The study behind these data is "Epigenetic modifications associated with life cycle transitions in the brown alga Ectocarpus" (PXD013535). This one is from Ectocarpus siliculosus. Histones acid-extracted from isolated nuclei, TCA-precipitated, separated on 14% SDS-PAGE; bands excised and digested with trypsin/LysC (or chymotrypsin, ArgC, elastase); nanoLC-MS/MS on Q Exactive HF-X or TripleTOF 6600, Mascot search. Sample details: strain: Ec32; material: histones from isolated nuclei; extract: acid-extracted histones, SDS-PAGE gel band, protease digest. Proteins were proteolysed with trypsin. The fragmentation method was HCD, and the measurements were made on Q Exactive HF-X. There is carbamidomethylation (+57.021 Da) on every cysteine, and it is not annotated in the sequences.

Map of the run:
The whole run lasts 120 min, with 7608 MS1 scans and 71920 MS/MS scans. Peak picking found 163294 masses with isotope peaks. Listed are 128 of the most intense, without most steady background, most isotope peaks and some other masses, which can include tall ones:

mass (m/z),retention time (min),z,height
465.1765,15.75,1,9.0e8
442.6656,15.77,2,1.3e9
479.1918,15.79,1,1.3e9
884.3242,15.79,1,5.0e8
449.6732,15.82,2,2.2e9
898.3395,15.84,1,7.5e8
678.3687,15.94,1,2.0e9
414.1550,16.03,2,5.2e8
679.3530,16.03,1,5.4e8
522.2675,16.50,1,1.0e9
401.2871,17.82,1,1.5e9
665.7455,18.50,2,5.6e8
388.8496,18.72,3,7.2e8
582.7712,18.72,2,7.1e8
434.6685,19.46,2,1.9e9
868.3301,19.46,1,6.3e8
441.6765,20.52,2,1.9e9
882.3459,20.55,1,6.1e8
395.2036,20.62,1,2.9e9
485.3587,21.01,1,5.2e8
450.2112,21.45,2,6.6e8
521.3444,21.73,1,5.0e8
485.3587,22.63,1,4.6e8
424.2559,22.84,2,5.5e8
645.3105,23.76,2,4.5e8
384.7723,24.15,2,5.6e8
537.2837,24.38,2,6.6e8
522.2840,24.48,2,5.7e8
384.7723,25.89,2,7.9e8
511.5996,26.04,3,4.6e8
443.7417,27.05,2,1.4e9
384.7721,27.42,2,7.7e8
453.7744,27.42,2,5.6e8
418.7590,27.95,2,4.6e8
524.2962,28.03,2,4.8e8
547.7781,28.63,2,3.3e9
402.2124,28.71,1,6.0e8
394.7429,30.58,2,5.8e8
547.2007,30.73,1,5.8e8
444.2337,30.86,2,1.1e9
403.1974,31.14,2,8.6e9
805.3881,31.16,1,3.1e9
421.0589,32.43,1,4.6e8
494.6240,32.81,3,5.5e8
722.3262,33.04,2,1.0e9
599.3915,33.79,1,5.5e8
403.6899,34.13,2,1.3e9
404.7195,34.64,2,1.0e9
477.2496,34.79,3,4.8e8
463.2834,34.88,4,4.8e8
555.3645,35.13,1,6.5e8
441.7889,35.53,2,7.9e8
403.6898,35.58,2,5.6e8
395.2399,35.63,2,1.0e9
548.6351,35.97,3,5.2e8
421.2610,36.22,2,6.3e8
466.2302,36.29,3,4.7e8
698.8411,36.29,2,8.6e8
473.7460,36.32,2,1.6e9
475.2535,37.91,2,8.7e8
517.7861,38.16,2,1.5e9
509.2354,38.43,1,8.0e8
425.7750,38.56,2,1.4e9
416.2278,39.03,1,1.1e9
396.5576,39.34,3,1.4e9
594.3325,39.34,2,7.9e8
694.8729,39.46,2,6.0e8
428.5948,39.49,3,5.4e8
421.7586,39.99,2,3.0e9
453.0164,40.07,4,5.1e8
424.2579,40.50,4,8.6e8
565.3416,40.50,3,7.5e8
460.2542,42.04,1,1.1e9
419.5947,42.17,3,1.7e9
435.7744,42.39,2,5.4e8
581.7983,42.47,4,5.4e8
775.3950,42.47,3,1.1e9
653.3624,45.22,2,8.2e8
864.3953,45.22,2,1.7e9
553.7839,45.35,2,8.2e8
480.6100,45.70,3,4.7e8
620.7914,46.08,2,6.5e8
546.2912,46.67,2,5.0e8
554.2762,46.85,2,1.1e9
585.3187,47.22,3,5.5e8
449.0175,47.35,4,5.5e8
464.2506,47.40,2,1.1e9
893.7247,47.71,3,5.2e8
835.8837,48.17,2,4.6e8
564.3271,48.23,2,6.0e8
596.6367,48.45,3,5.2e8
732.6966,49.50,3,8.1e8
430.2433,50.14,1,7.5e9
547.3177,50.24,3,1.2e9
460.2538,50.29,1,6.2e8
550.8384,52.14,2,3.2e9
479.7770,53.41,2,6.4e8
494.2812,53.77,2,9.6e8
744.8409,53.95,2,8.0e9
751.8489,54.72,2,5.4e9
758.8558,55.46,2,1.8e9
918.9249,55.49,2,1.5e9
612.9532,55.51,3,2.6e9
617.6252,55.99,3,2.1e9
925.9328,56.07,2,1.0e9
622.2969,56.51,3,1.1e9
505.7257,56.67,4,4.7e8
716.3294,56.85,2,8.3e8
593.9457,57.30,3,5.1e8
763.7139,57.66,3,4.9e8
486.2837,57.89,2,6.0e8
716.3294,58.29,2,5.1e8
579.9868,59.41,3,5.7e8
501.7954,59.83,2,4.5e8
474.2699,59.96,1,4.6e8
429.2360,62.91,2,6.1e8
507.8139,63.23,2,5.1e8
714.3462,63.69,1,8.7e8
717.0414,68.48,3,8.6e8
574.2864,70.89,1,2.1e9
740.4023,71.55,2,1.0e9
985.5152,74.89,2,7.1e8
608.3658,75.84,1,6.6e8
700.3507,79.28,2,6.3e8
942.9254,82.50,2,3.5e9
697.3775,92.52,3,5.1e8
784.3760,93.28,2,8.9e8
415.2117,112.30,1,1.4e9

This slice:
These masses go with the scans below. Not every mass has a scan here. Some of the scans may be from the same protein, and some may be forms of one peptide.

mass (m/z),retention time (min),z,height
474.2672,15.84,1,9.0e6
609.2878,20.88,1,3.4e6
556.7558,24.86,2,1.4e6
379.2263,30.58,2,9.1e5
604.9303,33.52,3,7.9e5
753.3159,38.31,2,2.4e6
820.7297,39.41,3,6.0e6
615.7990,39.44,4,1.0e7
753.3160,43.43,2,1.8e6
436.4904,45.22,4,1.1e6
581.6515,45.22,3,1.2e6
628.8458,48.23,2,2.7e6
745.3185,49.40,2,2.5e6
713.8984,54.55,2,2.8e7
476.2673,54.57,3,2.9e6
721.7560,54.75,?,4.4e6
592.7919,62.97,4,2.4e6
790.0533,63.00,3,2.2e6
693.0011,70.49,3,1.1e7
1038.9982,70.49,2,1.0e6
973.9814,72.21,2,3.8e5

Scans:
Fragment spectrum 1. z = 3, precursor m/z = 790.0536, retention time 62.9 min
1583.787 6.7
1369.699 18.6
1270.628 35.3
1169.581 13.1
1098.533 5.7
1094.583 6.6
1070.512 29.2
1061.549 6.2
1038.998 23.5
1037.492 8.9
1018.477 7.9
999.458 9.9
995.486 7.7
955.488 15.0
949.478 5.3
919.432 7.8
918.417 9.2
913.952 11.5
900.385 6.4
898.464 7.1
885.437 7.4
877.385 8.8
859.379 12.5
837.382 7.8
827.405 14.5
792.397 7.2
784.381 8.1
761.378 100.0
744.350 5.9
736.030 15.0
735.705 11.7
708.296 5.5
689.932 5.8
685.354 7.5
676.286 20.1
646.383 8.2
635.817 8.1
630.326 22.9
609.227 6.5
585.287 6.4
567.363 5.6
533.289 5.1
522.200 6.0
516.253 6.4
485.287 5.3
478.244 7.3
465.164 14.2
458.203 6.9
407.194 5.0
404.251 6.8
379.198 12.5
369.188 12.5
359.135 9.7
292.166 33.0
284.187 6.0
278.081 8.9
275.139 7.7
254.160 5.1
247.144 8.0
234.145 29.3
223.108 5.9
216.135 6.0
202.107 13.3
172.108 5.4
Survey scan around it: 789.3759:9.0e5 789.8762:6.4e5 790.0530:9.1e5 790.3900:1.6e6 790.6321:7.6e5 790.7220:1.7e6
Suggested sequence: YKSYGWDVVTVDGHDLEAVSK
Confidence in the match: very high, 99%
Marked peaks:
216.135 → y2-18
234.145 → y2
275.139 → b2-17
292.166 → b2
359.135 → internal-GWD
379.198 → b3
404.251 → y4
458.203 → internal-GWDV
478.244 → y9^2
522.200 → internal-YGWD
533.289 → y5
585.287 → y11^2
635.817 → y12^2
646.383 → y6
685.354 → y13^2
735.705 → y20^3
784.381 → precursor-17^3
792.397 → y15^2
885.437 → y16^2
898.464 → y8
900.385 → b7
913.952 → y17^2
955.488 → y9
995.486 → y18^2
999.458 → b8
1018.477 → b18^2
1038.998 → y19^2
1070.512 → y10
1098.533 → b9
1169.581 → y11
1270.628 → y12
1369.699 → y13
1583.787 → y15

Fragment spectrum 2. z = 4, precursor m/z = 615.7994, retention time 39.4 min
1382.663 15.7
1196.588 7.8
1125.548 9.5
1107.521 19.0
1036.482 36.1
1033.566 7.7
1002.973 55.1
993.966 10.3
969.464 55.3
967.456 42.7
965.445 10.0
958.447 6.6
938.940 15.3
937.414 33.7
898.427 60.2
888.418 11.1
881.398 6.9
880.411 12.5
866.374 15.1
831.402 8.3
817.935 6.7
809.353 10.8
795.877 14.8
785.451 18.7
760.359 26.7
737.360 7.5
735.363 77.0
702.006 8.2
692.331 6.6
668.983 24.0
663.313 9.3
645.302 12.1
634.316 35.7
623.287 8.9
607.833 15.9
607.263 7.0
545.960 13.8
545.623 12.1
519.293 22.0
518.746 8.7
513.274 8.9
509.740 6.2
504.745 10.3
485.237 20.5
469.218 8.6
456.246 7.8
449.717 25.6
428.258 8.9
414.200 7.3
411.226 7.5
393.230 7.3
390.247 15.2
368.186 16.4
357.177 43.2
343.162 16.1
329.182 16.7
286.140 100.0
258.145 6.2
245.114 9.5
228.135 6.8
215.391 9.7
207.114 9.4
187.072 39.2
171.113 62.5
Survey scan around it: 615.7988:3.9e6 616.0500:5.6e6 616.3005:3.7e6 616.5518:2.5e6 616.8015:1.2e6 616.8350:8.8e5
Suggested sequence: GIDAVAGTNAAHGEAGVAYTDESRK
Confidence in the match: very high, 99%
Marked peaks:
171.113 → b2
187.072 → internal-DA
228.135 → internal-VAG
258.145 → a3
286.140 → b3
329.182 → a4
357.177 → b4
368.186 → y6^2
390.247 → y3
449.717 → y7^2
456.246 → b5
485.237 → y8^2
519.293 → y4
634.316 → y5
645.302 → y19^3
663.313 → y12^2
668.983 → y20^3
702.006 → y21^3
735.363 → y6
737.360 → b17-18^2
760.359 → y14^2
795.877 → y15^2
831.402 → y16^2
880.411 → y7-18
881.398 → y7-17
888.418 → y17^2
898.427 → y7
938.940 → y18^2
958.447 → y19-18^2
967.456 → y19^2
969.464 → y8
993.966 → y20-18^2
1002.973 → y20^2
1125.548 → y10
1196.588 → y11
1382.663 → y13

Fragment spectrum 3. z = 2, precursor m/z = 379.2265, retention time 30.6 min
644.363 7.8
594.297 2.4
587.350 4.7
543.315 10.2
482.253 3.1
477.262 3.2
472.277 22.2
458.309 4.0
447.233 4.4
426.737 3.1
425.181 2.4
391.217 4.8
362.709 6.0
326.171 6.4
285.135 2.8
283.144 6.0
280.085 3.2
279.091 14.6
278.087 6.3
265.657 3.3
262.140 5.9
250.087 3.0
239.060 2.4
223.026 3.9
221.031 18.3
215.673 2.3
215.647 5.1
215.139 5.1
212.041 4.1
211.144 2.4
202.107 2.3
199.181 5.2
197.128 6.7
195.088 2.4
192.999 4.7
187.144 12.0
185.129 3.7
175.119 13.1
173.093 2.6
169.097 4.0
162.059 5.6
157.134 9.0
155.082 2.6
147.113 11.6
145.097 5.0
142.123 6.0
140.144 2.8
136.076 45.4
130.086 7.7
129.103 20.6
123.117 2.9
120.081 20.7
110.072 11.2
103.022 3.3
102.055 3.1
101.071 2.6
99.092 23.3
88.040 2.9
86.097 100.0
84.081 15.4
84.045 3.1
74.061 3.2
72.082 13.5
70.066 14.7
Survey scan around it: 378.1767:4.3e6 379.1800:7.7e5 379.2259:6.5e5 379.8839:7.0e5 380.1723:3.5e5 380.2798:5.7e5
Suggested sequence: ITAPLDK
Confidence in the match: high, 90%
Marked peaks:
70.066 → imm(P)
74.061 → imm(T)
84.081 → imm(K-17)
86.097 → imm(L/I)
88.040 → imm(D)
129.103 → y1-18
130.086 → y1-17
147.113 → y1
187.144 → a2
197.128 → b2-18
215.139 → b2
262.140 → y2
326.171 → internal-PLD
472.277 → y4
543.315 → y5
644.363 → y6

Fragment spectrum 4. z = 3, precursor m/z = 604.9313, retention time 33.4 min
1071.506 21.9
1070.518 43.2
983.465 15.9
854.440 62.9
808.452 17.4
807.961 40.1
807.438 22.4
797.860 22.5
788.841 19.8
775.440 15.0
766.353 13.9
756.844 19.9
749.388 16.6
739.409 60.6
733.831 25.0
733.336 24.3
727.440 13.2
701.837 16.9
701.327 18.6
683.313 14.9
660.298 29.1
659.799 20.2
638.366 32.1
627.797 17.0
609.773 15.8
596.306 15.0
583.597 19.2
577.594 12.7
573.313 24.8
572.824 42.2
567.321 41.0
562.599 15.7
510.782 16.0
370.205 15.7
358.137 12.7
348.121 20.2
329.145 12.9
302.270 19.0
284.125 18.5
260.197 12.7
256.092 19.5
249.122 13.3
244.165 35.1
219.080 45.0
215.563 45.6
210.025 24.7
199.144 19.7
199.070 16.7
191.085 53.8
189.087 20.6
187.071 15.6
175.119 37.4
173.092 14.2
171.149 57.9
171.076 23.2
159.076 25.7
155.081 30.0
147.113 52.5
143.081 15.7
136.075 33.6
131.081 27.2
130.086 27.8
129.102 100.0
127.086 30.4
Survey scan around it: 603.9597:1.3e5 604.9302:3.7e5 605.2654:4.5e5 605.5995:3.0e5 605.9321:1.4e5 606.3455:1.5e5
Suggested sequence: M(ox)AEFTM(ox)SEDTATRYK
Confidence in the match: very high, 99%
Marked peaks:
129.102 → y1-18
130.086 → y1-17
136.075 → imm(Y)
147.113 → y1
155.081 → b2-64
191.085 → a2
219.080 → b2
284.125 → b3-64
348.121 → b3
370.205 → y6^2
567.321 → y4
583.597 → precursor-64^3
627.797 → y11-64^2
638.366 → y5
659.799 → y11^2
660.298 → y11^2 M+1
733.336 → y12^2
733.831 → y12^2 M+1
739.409 → y6
788.841 → y13-18^2
797.860 → y13^2
854.440 → y7
983.465 → y8
1070.518 → y9

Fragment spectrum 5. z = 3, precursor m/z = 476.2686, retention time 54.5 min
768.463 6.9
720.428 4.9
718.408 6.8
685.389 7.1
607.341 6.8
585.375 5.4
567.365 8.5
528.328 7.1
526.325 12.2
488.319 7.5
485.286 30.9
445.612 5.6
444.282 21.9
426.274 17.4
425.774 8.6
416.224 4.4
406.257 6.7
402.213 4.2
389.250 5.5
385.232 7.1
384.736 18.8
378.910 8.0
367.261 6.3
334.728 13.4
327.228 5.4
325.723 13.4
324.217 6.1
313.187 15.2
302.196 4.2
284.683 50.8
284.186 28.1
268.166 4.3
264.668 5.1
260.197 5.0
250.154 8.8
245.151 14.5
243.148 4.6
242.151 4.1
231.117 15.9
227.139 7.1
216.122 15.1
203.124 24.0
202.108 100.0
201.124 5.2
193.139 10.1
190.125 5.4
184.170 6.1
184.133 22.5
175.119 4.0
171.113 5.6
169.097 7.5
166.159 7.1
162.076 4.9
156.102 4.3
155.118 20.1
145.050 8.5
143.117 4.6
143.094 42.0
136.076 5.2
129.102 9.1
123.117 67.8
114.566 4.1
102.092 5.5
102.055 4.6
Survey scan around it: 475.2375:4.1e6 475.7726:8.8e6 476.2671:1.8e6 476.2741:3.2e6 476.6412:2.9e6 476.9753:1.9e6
Suggested sequence: VAAAPAVETEVLTR
Confidence in the match: moderate, 80%
Marked peaks:
102.055 → imm(E)
143.117 → a2
171.113 → b2
175.119 → y1
242.151 → b3
313.187 → b4
389.250 → y3
488.319 → y4
718.408 → y6

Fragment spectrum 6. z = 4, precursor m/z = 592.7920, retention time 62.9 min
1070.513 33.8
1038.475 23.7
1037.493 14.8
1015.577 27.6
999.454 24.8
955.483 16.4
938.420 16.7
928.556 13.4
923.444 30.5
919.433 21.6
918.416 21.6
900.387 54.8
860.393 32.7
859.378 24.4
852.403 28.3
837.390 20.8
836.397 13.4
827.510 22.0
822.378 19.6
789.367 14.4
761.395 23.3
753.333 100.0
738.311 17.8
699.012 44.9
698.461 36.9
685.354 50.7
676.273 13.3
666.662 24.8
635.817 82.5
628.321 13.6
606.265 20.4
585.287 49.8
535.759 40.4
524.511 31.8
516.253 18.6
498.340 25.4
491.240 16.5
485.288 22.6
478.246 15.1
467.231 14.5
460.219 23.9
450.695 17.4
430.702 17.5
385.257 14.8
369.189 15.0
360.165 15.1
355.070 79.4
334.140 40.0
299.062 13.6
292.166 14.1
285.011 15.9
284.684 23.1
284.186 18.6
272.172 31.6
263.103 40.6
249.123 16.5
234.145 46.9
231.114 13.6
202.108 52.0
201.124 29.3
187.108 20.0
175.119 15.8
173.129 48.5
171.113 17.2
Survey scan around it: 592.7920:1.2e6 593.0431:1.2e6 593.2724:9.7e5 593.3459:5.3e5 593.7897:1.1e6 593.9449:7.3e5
The same neutral mass as scan 1, in a different charge state and at about the same time. Recurring here: scan 1's b8, y2, y9, y9^2, y10, y11^2, y12^2 and y13^2.
Suggested sequence: YKSYGWDVVTVDGHDLEAVSK
Confidence in the match: very high, 99%
Marked peaks:
234.145 → y2
292.166 → b2
450.695 → b7^2
478.246 → y9^2
535.759 → y10^2
585.287 → y11^2
635.817 → y12^2
685.354 → y13^2
761.395 → y7
900.387 → b7
955.483 → y9
999.454 → b8
1070.513 → y10

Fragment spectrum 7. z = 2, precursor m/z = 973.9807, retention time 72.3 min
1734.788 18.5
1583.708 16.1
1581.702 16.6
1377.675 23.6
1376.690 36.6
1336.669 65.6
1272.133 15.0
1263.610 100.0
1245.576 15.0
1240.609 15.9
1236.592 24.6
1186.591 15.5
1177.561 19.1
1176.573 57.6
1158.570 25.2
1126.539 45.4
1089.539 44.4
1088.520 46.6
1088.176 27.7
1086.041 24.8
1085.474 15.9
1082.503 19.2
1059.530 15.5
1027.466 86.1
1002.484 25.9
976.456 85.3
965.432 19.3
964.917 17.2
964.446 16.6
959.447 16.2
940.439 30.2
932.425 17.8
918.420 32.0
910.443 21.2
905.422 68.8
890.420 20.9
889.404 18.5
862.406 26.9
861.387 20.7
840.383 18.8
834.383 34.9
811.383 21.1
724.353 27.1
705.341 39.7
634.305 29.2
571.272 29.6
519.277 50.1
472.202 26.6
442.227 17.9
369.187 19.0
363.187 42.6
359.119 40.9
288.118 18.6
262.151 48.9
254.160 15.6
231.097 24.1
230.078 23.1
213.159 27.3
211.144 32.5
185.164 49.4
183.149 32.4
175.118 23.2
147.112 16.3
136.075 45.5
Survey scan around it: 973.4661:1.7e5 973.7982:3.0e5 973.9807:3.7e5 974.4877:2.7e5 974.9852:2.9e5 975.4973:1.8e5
Suggested sequence: VINDELSSLAAEADGVSEK
Confidence in the match: very high, 99%
Marked peaks:
147.112 → y1
185.164 → a2
213.159 → b2
230.078 → internal-ND
359.119 → internal-NDE
363.187 → y3
442.227 → b4
472.202 → internal-INDE
519.277 → y5
571.272 → b5
634.305 → y6
705.341 → y7
834.383 → y8
905.422 → y9
976.456 → y10
1089.539 → y11
1158.570 → y12-18
1176.573 → y12
1263.610 → y13
1376.690 → y14
1734.788 → y17

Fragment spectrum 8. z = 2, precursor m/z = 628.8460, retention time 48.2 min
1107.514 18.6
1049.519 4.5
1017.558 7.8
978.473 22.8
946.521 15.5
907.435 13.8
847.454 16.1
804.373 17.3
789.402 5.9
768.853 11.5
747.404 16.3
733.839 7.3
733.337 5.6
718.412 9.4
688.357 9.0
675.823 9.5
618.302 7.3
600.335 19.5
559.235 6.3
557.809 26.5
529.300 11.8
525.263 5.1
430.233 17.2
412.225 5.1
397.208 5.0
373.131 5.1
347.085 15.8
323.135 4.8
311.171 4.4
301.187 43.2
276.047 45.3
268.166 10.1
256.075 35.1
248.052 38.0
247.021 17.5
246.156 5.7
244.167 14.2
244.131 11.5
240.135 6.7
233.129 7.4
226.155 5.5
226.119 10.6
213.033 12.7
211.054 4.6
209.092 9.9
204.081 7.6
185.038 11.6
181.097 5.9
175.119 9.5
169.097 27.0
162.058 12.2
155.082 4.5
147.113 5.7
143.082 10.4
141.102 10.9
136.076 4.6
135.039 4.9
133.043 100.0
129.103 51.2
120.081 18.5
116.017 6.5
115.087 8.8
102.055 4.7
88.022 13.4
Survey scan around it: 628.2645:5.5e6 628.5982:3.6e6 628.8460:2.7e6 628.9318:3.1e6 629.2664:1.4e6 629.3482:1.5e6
Suggested sequence: AAPAVETEVLTR
Confidence in the match: high, 90%
Marked peaks:
102.055 → imm(E)
115.087 → a2
143.082 → b2
175.119 → y1
240.135 → b3
311.171 → b4
557.809 → y10^2
600.335 → y5-17
718.412 → y6
847.454 → y7
946.521 → y8
1017.558 → y9

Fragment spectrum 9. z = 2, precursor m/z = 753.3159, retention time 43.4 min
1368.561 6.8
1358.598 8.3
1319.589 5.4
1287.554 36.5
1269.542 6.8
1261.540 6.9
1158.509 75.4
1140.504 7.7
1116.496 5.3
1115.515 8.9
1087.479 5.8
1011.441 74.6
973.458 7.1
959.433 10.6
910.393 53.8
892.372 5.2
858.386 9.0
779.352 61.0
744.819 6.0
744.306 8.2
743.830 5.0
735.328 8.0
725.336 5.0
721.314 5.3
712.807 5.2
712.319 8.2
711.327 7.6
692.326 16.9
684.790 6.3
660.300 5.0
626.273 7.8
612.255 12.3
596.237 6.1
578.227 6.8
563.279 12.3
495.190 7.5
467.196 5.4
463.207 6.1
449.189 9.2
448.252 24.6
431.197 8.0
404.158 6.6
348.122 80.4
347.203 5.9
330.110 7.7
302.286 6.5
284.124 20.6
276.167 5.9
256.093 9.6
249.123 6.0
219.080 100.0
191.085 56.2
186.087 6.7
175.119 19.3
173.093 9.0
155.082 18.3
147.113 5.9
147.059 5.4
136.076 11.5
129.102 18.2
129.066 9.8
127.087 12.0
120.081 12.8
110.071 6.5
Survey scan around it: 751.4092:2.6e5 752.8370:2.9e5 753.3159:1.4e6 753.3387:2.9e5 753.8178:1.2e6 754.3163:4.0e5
Suggested sequence: M(ox)AEFTMSEDTATR
Confidence in the match: very high, 99%
Marked peaks:
120.081 → imm(F)
155.082 → b2-64
173.093 → internal-TA
175.119 → y1
191.085 → a2
219.080 → b2
249.123 → internal-FT
276.167 → y2
284.124 → b3-64
330.110 → b3-18
347.203 → y3
348.122 → b3
448.252 → y4
467.196 → a4
495.190 → b4
563.279 → y5
578.227 → b5-18
596.237 → b5
692.326 → y6
721.314 → precursor-64^2
744.306 → precursor-18^2
779.352 → y7
910.393 → y8
1011.441 → y9
1140.504 → y10-18
1158.509 → y10
1269.542 → y11-18
1287.554 → y11
1358.598 → y12

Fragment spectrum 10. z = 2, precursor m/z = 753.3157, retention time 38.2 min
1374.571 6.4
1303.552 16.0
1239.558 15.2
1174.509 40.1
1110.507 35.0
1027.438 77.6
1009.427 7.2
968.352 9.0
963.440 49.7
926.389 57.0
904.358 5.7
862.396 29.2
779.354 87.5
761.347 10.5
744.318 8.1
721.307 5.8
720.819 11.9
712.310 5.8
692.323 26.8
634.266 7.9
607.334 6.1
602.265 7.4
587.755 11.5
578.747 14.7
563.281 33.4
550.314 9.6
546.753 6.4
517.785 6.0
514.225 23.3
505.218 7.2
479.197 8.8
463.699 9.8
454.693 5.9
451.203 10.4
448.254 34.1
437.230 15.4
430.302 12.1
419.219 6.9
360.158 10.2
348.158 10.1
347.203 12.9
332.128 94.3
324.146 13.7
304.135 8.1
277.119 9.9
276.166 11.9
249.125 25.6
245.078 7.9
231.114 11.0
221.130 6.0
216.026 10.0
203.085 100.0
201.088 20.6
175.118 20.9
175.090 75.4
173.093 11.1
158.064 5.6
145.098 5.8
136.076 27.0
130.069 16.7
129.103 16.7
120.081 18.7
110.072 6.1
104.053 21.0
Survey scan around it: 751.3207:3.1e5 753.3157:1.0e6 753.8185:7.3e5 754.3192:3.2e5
Same precursor as scan 9, but 5 min earlier. A modification may sit on another residue here, which would move the fragments between the two sites. Recurring here: scan 9's y1, y2, y3, y4, y5, y6 and y7.
Suggested sequence: MAEFTM(ox)SEDTATR
Confidence in the match: very high, 99%
Marked peaks:
104.053 → imm(M)
120.081 → imm(F)
145.098 → internal-TA-28
173.093 → internal-TA
175.090 → a2
175.118 → y1
201.088 → internal-AE
203.085 → b2
221.130 → internal-FT-28
231.114 → internal-FT-18
245.078 → internal-ED
249.125 → internal-FT
276.166 → y2
277.119 → internal-EF
304.135 → a3
332.128 → b3
347.203 → y3
348.158 → internal-AEF
448.254 → y4
451.203 → a4
454.693 → y8-18^2
463.699 → y8^2
479.197 → b4
505.218 → y9-18^2
514.225 → y9^2
563.281 → y5
578.747 → y10-18^2
587.755 → y10^2
692.323 → y6
744.318 → precursor-18^2
761.347 → y7-18
779.354 → y7
862.396 → y8-64
926.389 → y8
963.440 → y9-64
1009.427 → y9-18
1027.438 → y9
1110.507 → y10-64
1174.509 → y10
1239.558 → y11-64
1303.552 → y11
1374.571 → y12

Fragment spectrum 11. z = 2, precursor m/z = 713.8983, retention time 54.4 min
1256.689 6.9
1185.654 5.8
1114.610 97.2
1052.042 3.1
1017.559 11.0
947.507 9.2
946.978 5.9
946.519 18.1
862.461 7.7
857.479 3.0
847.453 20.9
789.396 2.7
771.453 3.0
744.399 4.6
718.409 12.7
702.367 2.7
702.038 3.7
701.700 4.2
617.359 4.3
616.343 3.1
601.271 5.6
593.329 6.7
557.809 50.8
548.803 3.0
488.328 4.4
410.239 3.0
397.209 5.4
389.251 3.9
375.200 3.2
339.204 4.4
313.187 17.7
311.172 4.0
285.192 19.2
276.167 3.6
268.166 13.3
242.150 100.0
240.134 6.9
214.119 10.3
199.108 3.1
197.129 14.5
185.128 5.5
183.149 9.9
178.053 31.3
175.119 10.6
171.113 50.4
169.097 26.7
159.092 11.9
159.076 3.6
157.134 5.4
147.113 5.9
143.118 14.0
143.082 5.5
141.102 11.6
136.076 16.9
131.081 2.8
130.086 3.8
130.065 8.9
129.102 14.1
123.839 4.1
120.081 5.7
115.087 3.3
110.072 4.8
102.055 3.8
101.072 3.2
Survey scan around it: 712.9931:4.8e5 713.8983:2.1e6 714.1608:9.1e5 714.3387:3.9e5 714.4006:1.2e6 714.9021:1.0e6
Compared with scan 8, this peptide measures about 170.10 Da heavier. Shared peaks include scan 8's y1, y6, y7, y8, y9 and y10^2. Shifted by that mass: that scan's b2 to 313.187 (b4 here), b3 to 410.239 (b5 here).
Suggested sequence: VAAAPAVETEVLTR
Confidence in the match: very high, 99%
Marked peaks:
102.055 → imm(E)
115.087 → internal-AA-28
141.102 → internal-AP-28
143.082 → internal-AA
143.118 → a2
169.097 → internal-AP
171.113 → b2
175.119 → y1
214.119 → internal-AAA
240.134 → internal-AAP
242.150 → b3
268.166 → internal-PAV
276.167 → y2
285.192 → a4
311.172 → internal-AAAP
313.187 → b4
339.204 → internal-APAV
389.251 → y3
397.209 → internal-PAVE
410.239 → b5
548.803 → y10-18^2
557.809 → y10^2
593.329 → y11^2
617.359 → y5
718.409 → y6
847.453 → y7
946.519 → y8
1017.559 → y9
1114.610 → y10
1185.654 → y11
1256.689 → y12

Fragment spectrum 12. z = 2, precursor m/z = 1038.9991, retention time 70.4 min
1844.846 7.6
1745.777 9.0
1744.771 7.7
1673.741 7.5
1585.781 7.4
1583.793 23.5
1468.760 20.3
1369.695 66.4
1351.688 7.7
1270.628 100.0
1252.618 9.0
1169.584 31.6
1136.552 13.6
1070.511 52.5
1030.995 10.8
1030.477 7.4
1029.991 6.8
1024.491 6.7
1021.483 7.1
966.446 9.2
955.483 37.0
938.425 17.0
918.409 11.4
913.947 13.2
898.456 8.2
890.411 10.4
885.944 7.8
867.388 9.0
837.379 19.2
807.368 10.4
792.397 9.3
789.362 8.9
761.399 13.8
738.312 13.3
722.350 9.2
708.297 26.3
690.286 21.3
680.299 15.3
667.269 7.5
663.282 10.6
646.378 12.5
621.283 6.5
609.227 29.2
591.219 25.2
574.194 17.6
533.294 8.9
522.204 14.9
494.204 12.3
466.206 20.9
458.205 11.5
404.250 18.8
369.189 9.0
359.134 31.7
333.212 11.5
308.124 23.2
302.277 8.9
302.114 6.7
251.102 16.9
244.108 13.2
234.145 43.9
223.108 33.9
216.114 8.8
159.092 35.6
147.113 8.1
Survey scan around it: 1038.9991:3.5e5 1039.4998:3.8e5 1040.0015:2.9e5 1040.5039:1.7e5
Against scan 6, the neutral mass is about 291.16 Da lighter. Recurring here: that scan's y2, y7, y9 and y10. Shifted by that mass: scan 6's b7 to 609.227 (b5 here), b8 to 708.297 (b6 here).
Suggested sequence: SYGWDVVTVDGHDLEAVSK
Confidence in the match: very high, 99%
Marked peaks:
147.113 → y1
159.092 → imm(W)
216.114 → internal-GW-28
223.108 → a2
234.145 → y2
244.108 → internal-GW
251.102 → b2
302.114 → internal-WD
308.124 → b3
333.212 → y3
359.134 → internal-GWD
404.250 → y4
458.205 → internal-GWDV
466.206 → a4
494.204 → b4
533.294 → y5
591.219 → b5-18
609.227 → b5
646.378 → y6
680.299 → a6
690.286 → b6-18
708.297 → b6
761.399 → y7
789.362 → b7-18
792.397 → y15^2
807.368 → b7
837.379 → b15^2
890.411 → b8-18
898.456 → y8
913.947 → y17^2
955.483 → y9
1029.991 → precursor-18^2
1030.477 → precursor-17^2
1070.511 → y10
1169.584 → y11
1252.618 → y12-18
1270.628 → y12
1351.688 → y13-18
1369.695 → y13
1468.760 → y14
1583.793 → y15
1673.741 → b15
1744.771 → b16
1745.777 → b16 M+1

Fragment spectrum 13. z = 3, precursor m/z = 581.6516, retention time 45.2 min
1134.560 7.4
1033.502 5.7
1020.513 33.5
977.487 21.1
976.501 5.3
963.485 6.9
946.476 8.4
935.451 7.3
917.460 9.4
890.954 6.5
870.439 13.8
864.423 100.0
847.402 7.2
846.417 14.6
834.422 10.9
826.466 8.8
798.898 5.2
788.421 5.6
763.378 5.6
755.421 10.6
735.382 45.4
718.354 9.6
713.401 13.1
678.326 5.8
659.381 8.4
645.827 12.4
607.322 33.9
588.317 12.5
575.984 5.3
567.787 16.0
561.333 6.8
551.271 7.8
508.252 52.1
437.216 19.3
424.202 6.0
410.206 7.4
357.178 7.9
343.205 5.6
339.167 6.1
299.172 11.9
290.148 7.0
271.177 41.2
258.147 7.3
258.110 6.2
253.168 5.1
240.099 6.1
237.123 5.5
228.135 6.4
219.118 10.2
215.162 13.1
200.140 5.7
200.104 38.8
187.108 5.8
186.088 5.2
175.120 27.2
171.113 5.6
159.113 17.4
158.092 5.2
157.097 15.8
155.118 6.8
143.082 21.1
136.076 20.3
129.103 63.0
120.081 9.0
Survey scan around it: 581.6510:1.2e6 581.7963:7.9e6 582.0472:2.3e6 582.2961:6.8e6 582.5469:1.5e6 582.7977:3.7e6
Suggested sequence: QRLDSLIEETSKAPR
Confidence in the match: high, 90%
Marked peaks:
158.092 → y1-17
175.120 → y1
343.205 → y3
575.984 → precursor-17^3
607.322 → y11-17^2
659.381 → y6
713.401 → b6
788.421 → y7
826.466 → b7
917.460 → y8
Probably co-isolated: KYSQGNVSAVGVTYDGHTALTR (4+, m/z 581.80): y5 561.333, y8 870.439, b9 935.451, y9 1033.502

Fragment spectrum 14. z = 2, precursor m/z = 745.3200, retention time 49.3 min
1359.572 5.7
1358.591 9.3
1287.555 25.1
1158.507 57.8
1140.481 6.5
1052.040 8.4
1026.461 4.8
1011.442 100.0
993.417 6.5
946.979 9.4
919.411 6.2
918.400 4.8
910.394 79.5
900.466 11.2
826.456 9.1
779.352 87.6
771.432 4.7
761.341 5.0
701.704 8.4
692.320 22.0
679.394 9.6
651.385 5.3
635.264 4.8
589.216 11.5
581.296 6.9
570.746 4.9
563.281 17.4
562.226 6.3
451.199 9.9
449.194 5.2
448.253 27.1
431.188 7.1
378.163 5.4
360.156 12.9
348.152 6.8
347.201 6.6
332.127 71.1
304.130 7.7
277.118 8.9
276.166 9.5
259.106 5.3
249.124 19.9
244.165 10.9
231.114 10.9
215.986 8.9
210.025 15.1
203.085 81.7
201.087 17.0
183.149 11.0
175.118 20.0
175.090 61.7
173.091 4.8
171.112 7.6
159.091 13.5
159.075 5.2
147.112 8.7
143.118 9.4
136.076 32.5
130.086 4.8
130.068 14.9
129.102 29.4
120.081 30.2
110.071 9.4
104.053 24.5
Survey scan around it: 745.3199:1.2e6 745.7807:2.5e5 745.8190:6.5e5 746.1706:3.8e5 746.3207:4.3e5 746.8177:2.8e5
Relative to scan 10, this peptide measures about 15.99 Da lighter. Recurring here: scan 10's b3, y1, y2, y3, y4, y5, y6 and y7. Shifted by that mass: that scan's y8 to 910.394, y9 to 1011.442, y10 to 1158.507, y11 to 1287.555, y12 to 1358.591.
Suggested sequence: MAEFTMSEDTATR
Confidence in the match: very high, 99%
Marked peaks:
104.053 → imm(M)
120.081 → imm(F)
173.091 → internal-TA
175.090 → a2
175.118 → y1
201.087 → internal-AE
203.085 → b2
231.114 → internal-FT-18
249.124 → internal-FT
259.106 → internal-EF-18
276.166 → y2
277.118 → internal-EF
304.130 → a3
332.127 → b3
347.201 → y3
348.152 → internal-AEF
360.156 → internal-EFT-18
378.163 → internal-EFT
448.253 → y4
562.226 → b5-18
563.281 → y5
570.746 → y10-18^2
692.320 → y6
761.341 → y7-18
779.352 → y7
910.394 → y8
993.417 → y9-18
1011.442 → y9
1158.507 → y10
1287.555 → y11
1358.591 → y12

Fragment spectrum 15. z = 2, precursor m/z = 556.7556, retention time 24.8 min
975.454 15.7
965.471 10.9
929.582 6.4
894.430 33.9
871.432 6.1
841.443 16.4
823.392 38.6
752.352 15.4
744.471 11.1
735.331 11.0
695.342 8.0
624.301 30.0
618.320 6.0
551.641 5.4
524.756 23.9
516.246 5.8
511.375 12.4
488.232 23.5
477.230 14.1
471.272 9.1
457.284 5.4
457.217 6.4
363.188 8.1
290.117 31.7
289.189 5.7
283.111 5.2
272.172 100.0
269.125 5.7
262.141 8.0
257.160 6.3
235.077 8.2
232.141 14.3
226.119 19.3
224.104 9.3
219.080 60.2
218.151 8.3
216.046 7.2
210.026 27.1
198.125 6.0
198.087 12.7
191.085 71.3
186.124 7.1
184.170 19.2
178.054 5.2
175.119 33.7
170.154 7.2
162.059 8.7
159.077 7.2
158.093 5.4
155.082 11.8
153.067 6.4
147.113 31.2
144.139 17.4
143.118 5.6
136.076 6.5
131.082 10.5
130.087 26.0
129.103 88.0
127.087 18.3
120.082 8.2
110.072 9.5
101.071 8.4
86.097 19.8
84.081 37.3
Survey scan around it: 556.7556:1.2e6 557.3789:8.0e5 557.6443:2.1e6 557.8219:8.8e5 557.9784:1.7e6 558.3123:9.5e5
Suggested sequence: M(ox)AAAQFNTDK
Confidence in the match: very high, 99%
Marked peaks:
84.081 → imm(K-17)
101.071 → imm(Q)
120.082 → imm(F)
129.103 → y1-18
130.087 → y1-17
147.113 → y1
155.082 → b2-64
191.085 → a2
219.080 → b2
226.119 → b3-64
262.141 → y2
290.117 → b3
363.188 → y3
477.230 → y4
524.756 → precursor-64^2
624.301 → y5
735.331 → y6-17
752.352 → y6
823.392 → y7
894.430 → y8
965.471 → y9

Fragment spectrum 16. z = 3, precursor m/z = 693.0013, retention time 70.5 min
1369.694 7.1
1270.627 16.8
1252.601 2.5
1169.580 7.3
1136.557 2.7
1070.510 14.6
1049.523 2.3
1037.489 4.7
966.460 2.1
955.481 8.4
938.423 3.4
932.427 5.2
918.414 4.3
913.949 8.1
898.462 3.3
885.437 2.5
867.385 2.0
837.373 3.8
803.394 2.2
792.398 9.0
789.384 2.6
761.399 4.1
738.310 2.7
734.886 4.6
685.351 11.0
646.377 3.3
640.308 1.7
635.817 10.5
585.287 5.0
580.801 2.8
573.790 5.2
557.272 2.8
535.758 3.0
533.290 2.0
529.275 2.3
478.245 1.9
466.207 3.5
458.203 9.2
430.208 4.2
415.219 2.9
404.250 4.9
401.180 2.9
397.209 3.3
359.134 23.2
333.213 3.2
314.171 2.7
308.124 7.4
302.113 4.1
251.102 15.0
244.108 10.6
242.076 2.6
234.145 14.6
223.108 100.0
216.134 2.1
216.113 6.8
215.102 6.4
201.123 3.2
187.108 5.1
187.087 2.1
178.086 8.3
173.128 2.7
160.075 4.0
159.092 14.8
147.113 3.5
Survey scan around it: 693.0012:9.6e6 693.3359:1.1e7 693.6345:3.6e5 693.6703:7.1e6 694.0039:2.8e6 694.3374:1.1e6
The same neutral mass as scan 12, in a different charge state and at about the same time. Shared peaks include that scan's y8, y9, y10, y11, y12, y13, y15^2 and y17^2.
Suggested sequence: SYGWDVVTVDGHDLEAVSK
Confidence in the match: very high, 99%
Marked peaks:
147.113 → y1
159.092 → imm(W)
173.128 → internal-VT-28
187.108 → internal-VS
201.123 → internal-VT
215.102 → internal-DV
216.113 → internal-GW-28
216.134 → y2-18
223.108 → a2
234.145 → y2
244.108 → internal-GW
251.102 → b2
302.113 → internal-WD
308.124 → b3
314.171 → internal-DVV
333.213 → y3
359.134 → internal-GWD
401.180 → internal-WDV
404.250 → y4
415.219 → internal-DVVT
458.203 → internal-GWDV
478.245 → y9^2
533.290 → y5
535.758 → y10^2
585.287 → y11^2
635.817 → y12^2
646.377 → y6
685.351 → y13^2
734.886 → y14^2
761.399 → y7
792.398 → y15^2
837.373 → b15^2
885.437 → y16^2
898.462 → y8
913.949 → y17^2
955.481 → y9
1070.510 → y10
1169.580 → y11
1270.627 → y12
1369.694 → y13

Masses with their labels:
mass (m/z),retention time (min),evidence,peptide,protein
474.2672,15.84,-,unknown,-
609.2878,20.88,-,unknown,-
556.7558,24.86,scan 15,M(ox)AAAQFNTDK,transketolase (D7FQF5)
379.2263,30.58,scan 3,ITAPLDK,Glycerophosphocholine acyltransferase 1 (D7FQ84)
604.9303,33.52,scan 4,M(ox)AEFTM(ox)SEDTATRYK,transketolase (D7FQF5)
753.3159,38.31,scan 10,MAEFTM(ox)SEDTATR,transketolase (D7FQF5)
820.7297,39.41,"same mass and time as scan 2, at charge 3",GIDAVAGTNAAHGEAGVAYTDESRK,transketolase (D7FQF5)
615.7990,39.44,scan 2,GIDAVAGTNAAHGEAGVAYTDESRK,transketolase (D7FQF5)
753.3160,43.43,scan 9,M(ox)AEFTMSEDTATR,transketolase (D7FQF5)
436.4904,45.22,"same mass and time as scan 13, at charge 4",QRLDSLIEETSKAPR,Glycerophosphocholine acyltransferase 1 (D7FQ84)
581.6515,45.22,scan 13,QRLDSLIEETSKAPR,Glycerophosphocholine acyltransferase 1 (D7FQ84)
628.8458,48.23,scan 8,AAPAVETEVLTR,transketolase (D7FQF5)
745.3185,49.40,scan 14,MAEFTMSEDTATR,transketolase (D7FQF5)
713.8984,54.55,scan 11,VAAAPAVETEVLTR,transketolase (D7FQF5)
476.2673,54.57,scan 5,VAAAPAVETEVLTR (uncertain),"transketolase (D7FQF5), if the peptide is right"
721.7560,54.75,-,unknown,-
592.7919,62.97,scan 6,YKSYGWDVVTVDGHDLEAVSK,transketolase (D7FQF5)
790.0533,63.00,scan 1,YKSYGWDVVTVDGHDLEAVSK,transketolase (D7FQF5)
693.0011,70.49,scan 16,SYGWDVVTVDGHDLEAVSK,transketolase (D7FQF5)
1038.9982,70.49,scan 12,SYGWDVVTVDGHDLEAVSK,transketolase (D7FQF5)
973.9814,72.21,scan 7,VINDELSSLAAEADGVSEK,Glycerophosphocholine acyltransferase 1 (D7FQ84)

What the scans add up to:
- Scans 1, 2, 4, 6, 8, 9, 10, 11, 12, 14, 15 and 16: 8 peptides of transketolase (Esi_0002_0327, D7FQF5). These scans cover residues 53-66, 198-207, 258-291 and 316-340 of its 729 residues. Scan 5 may belong here too.
- Scans 3, 7 and 13: 3 peptides of Glycerophosphocholine acyltransferase 1 (Esi_0002_0214, D7FQ84). These scans cover residues 53-71, 81-95 and 101-107 of its 540 residues.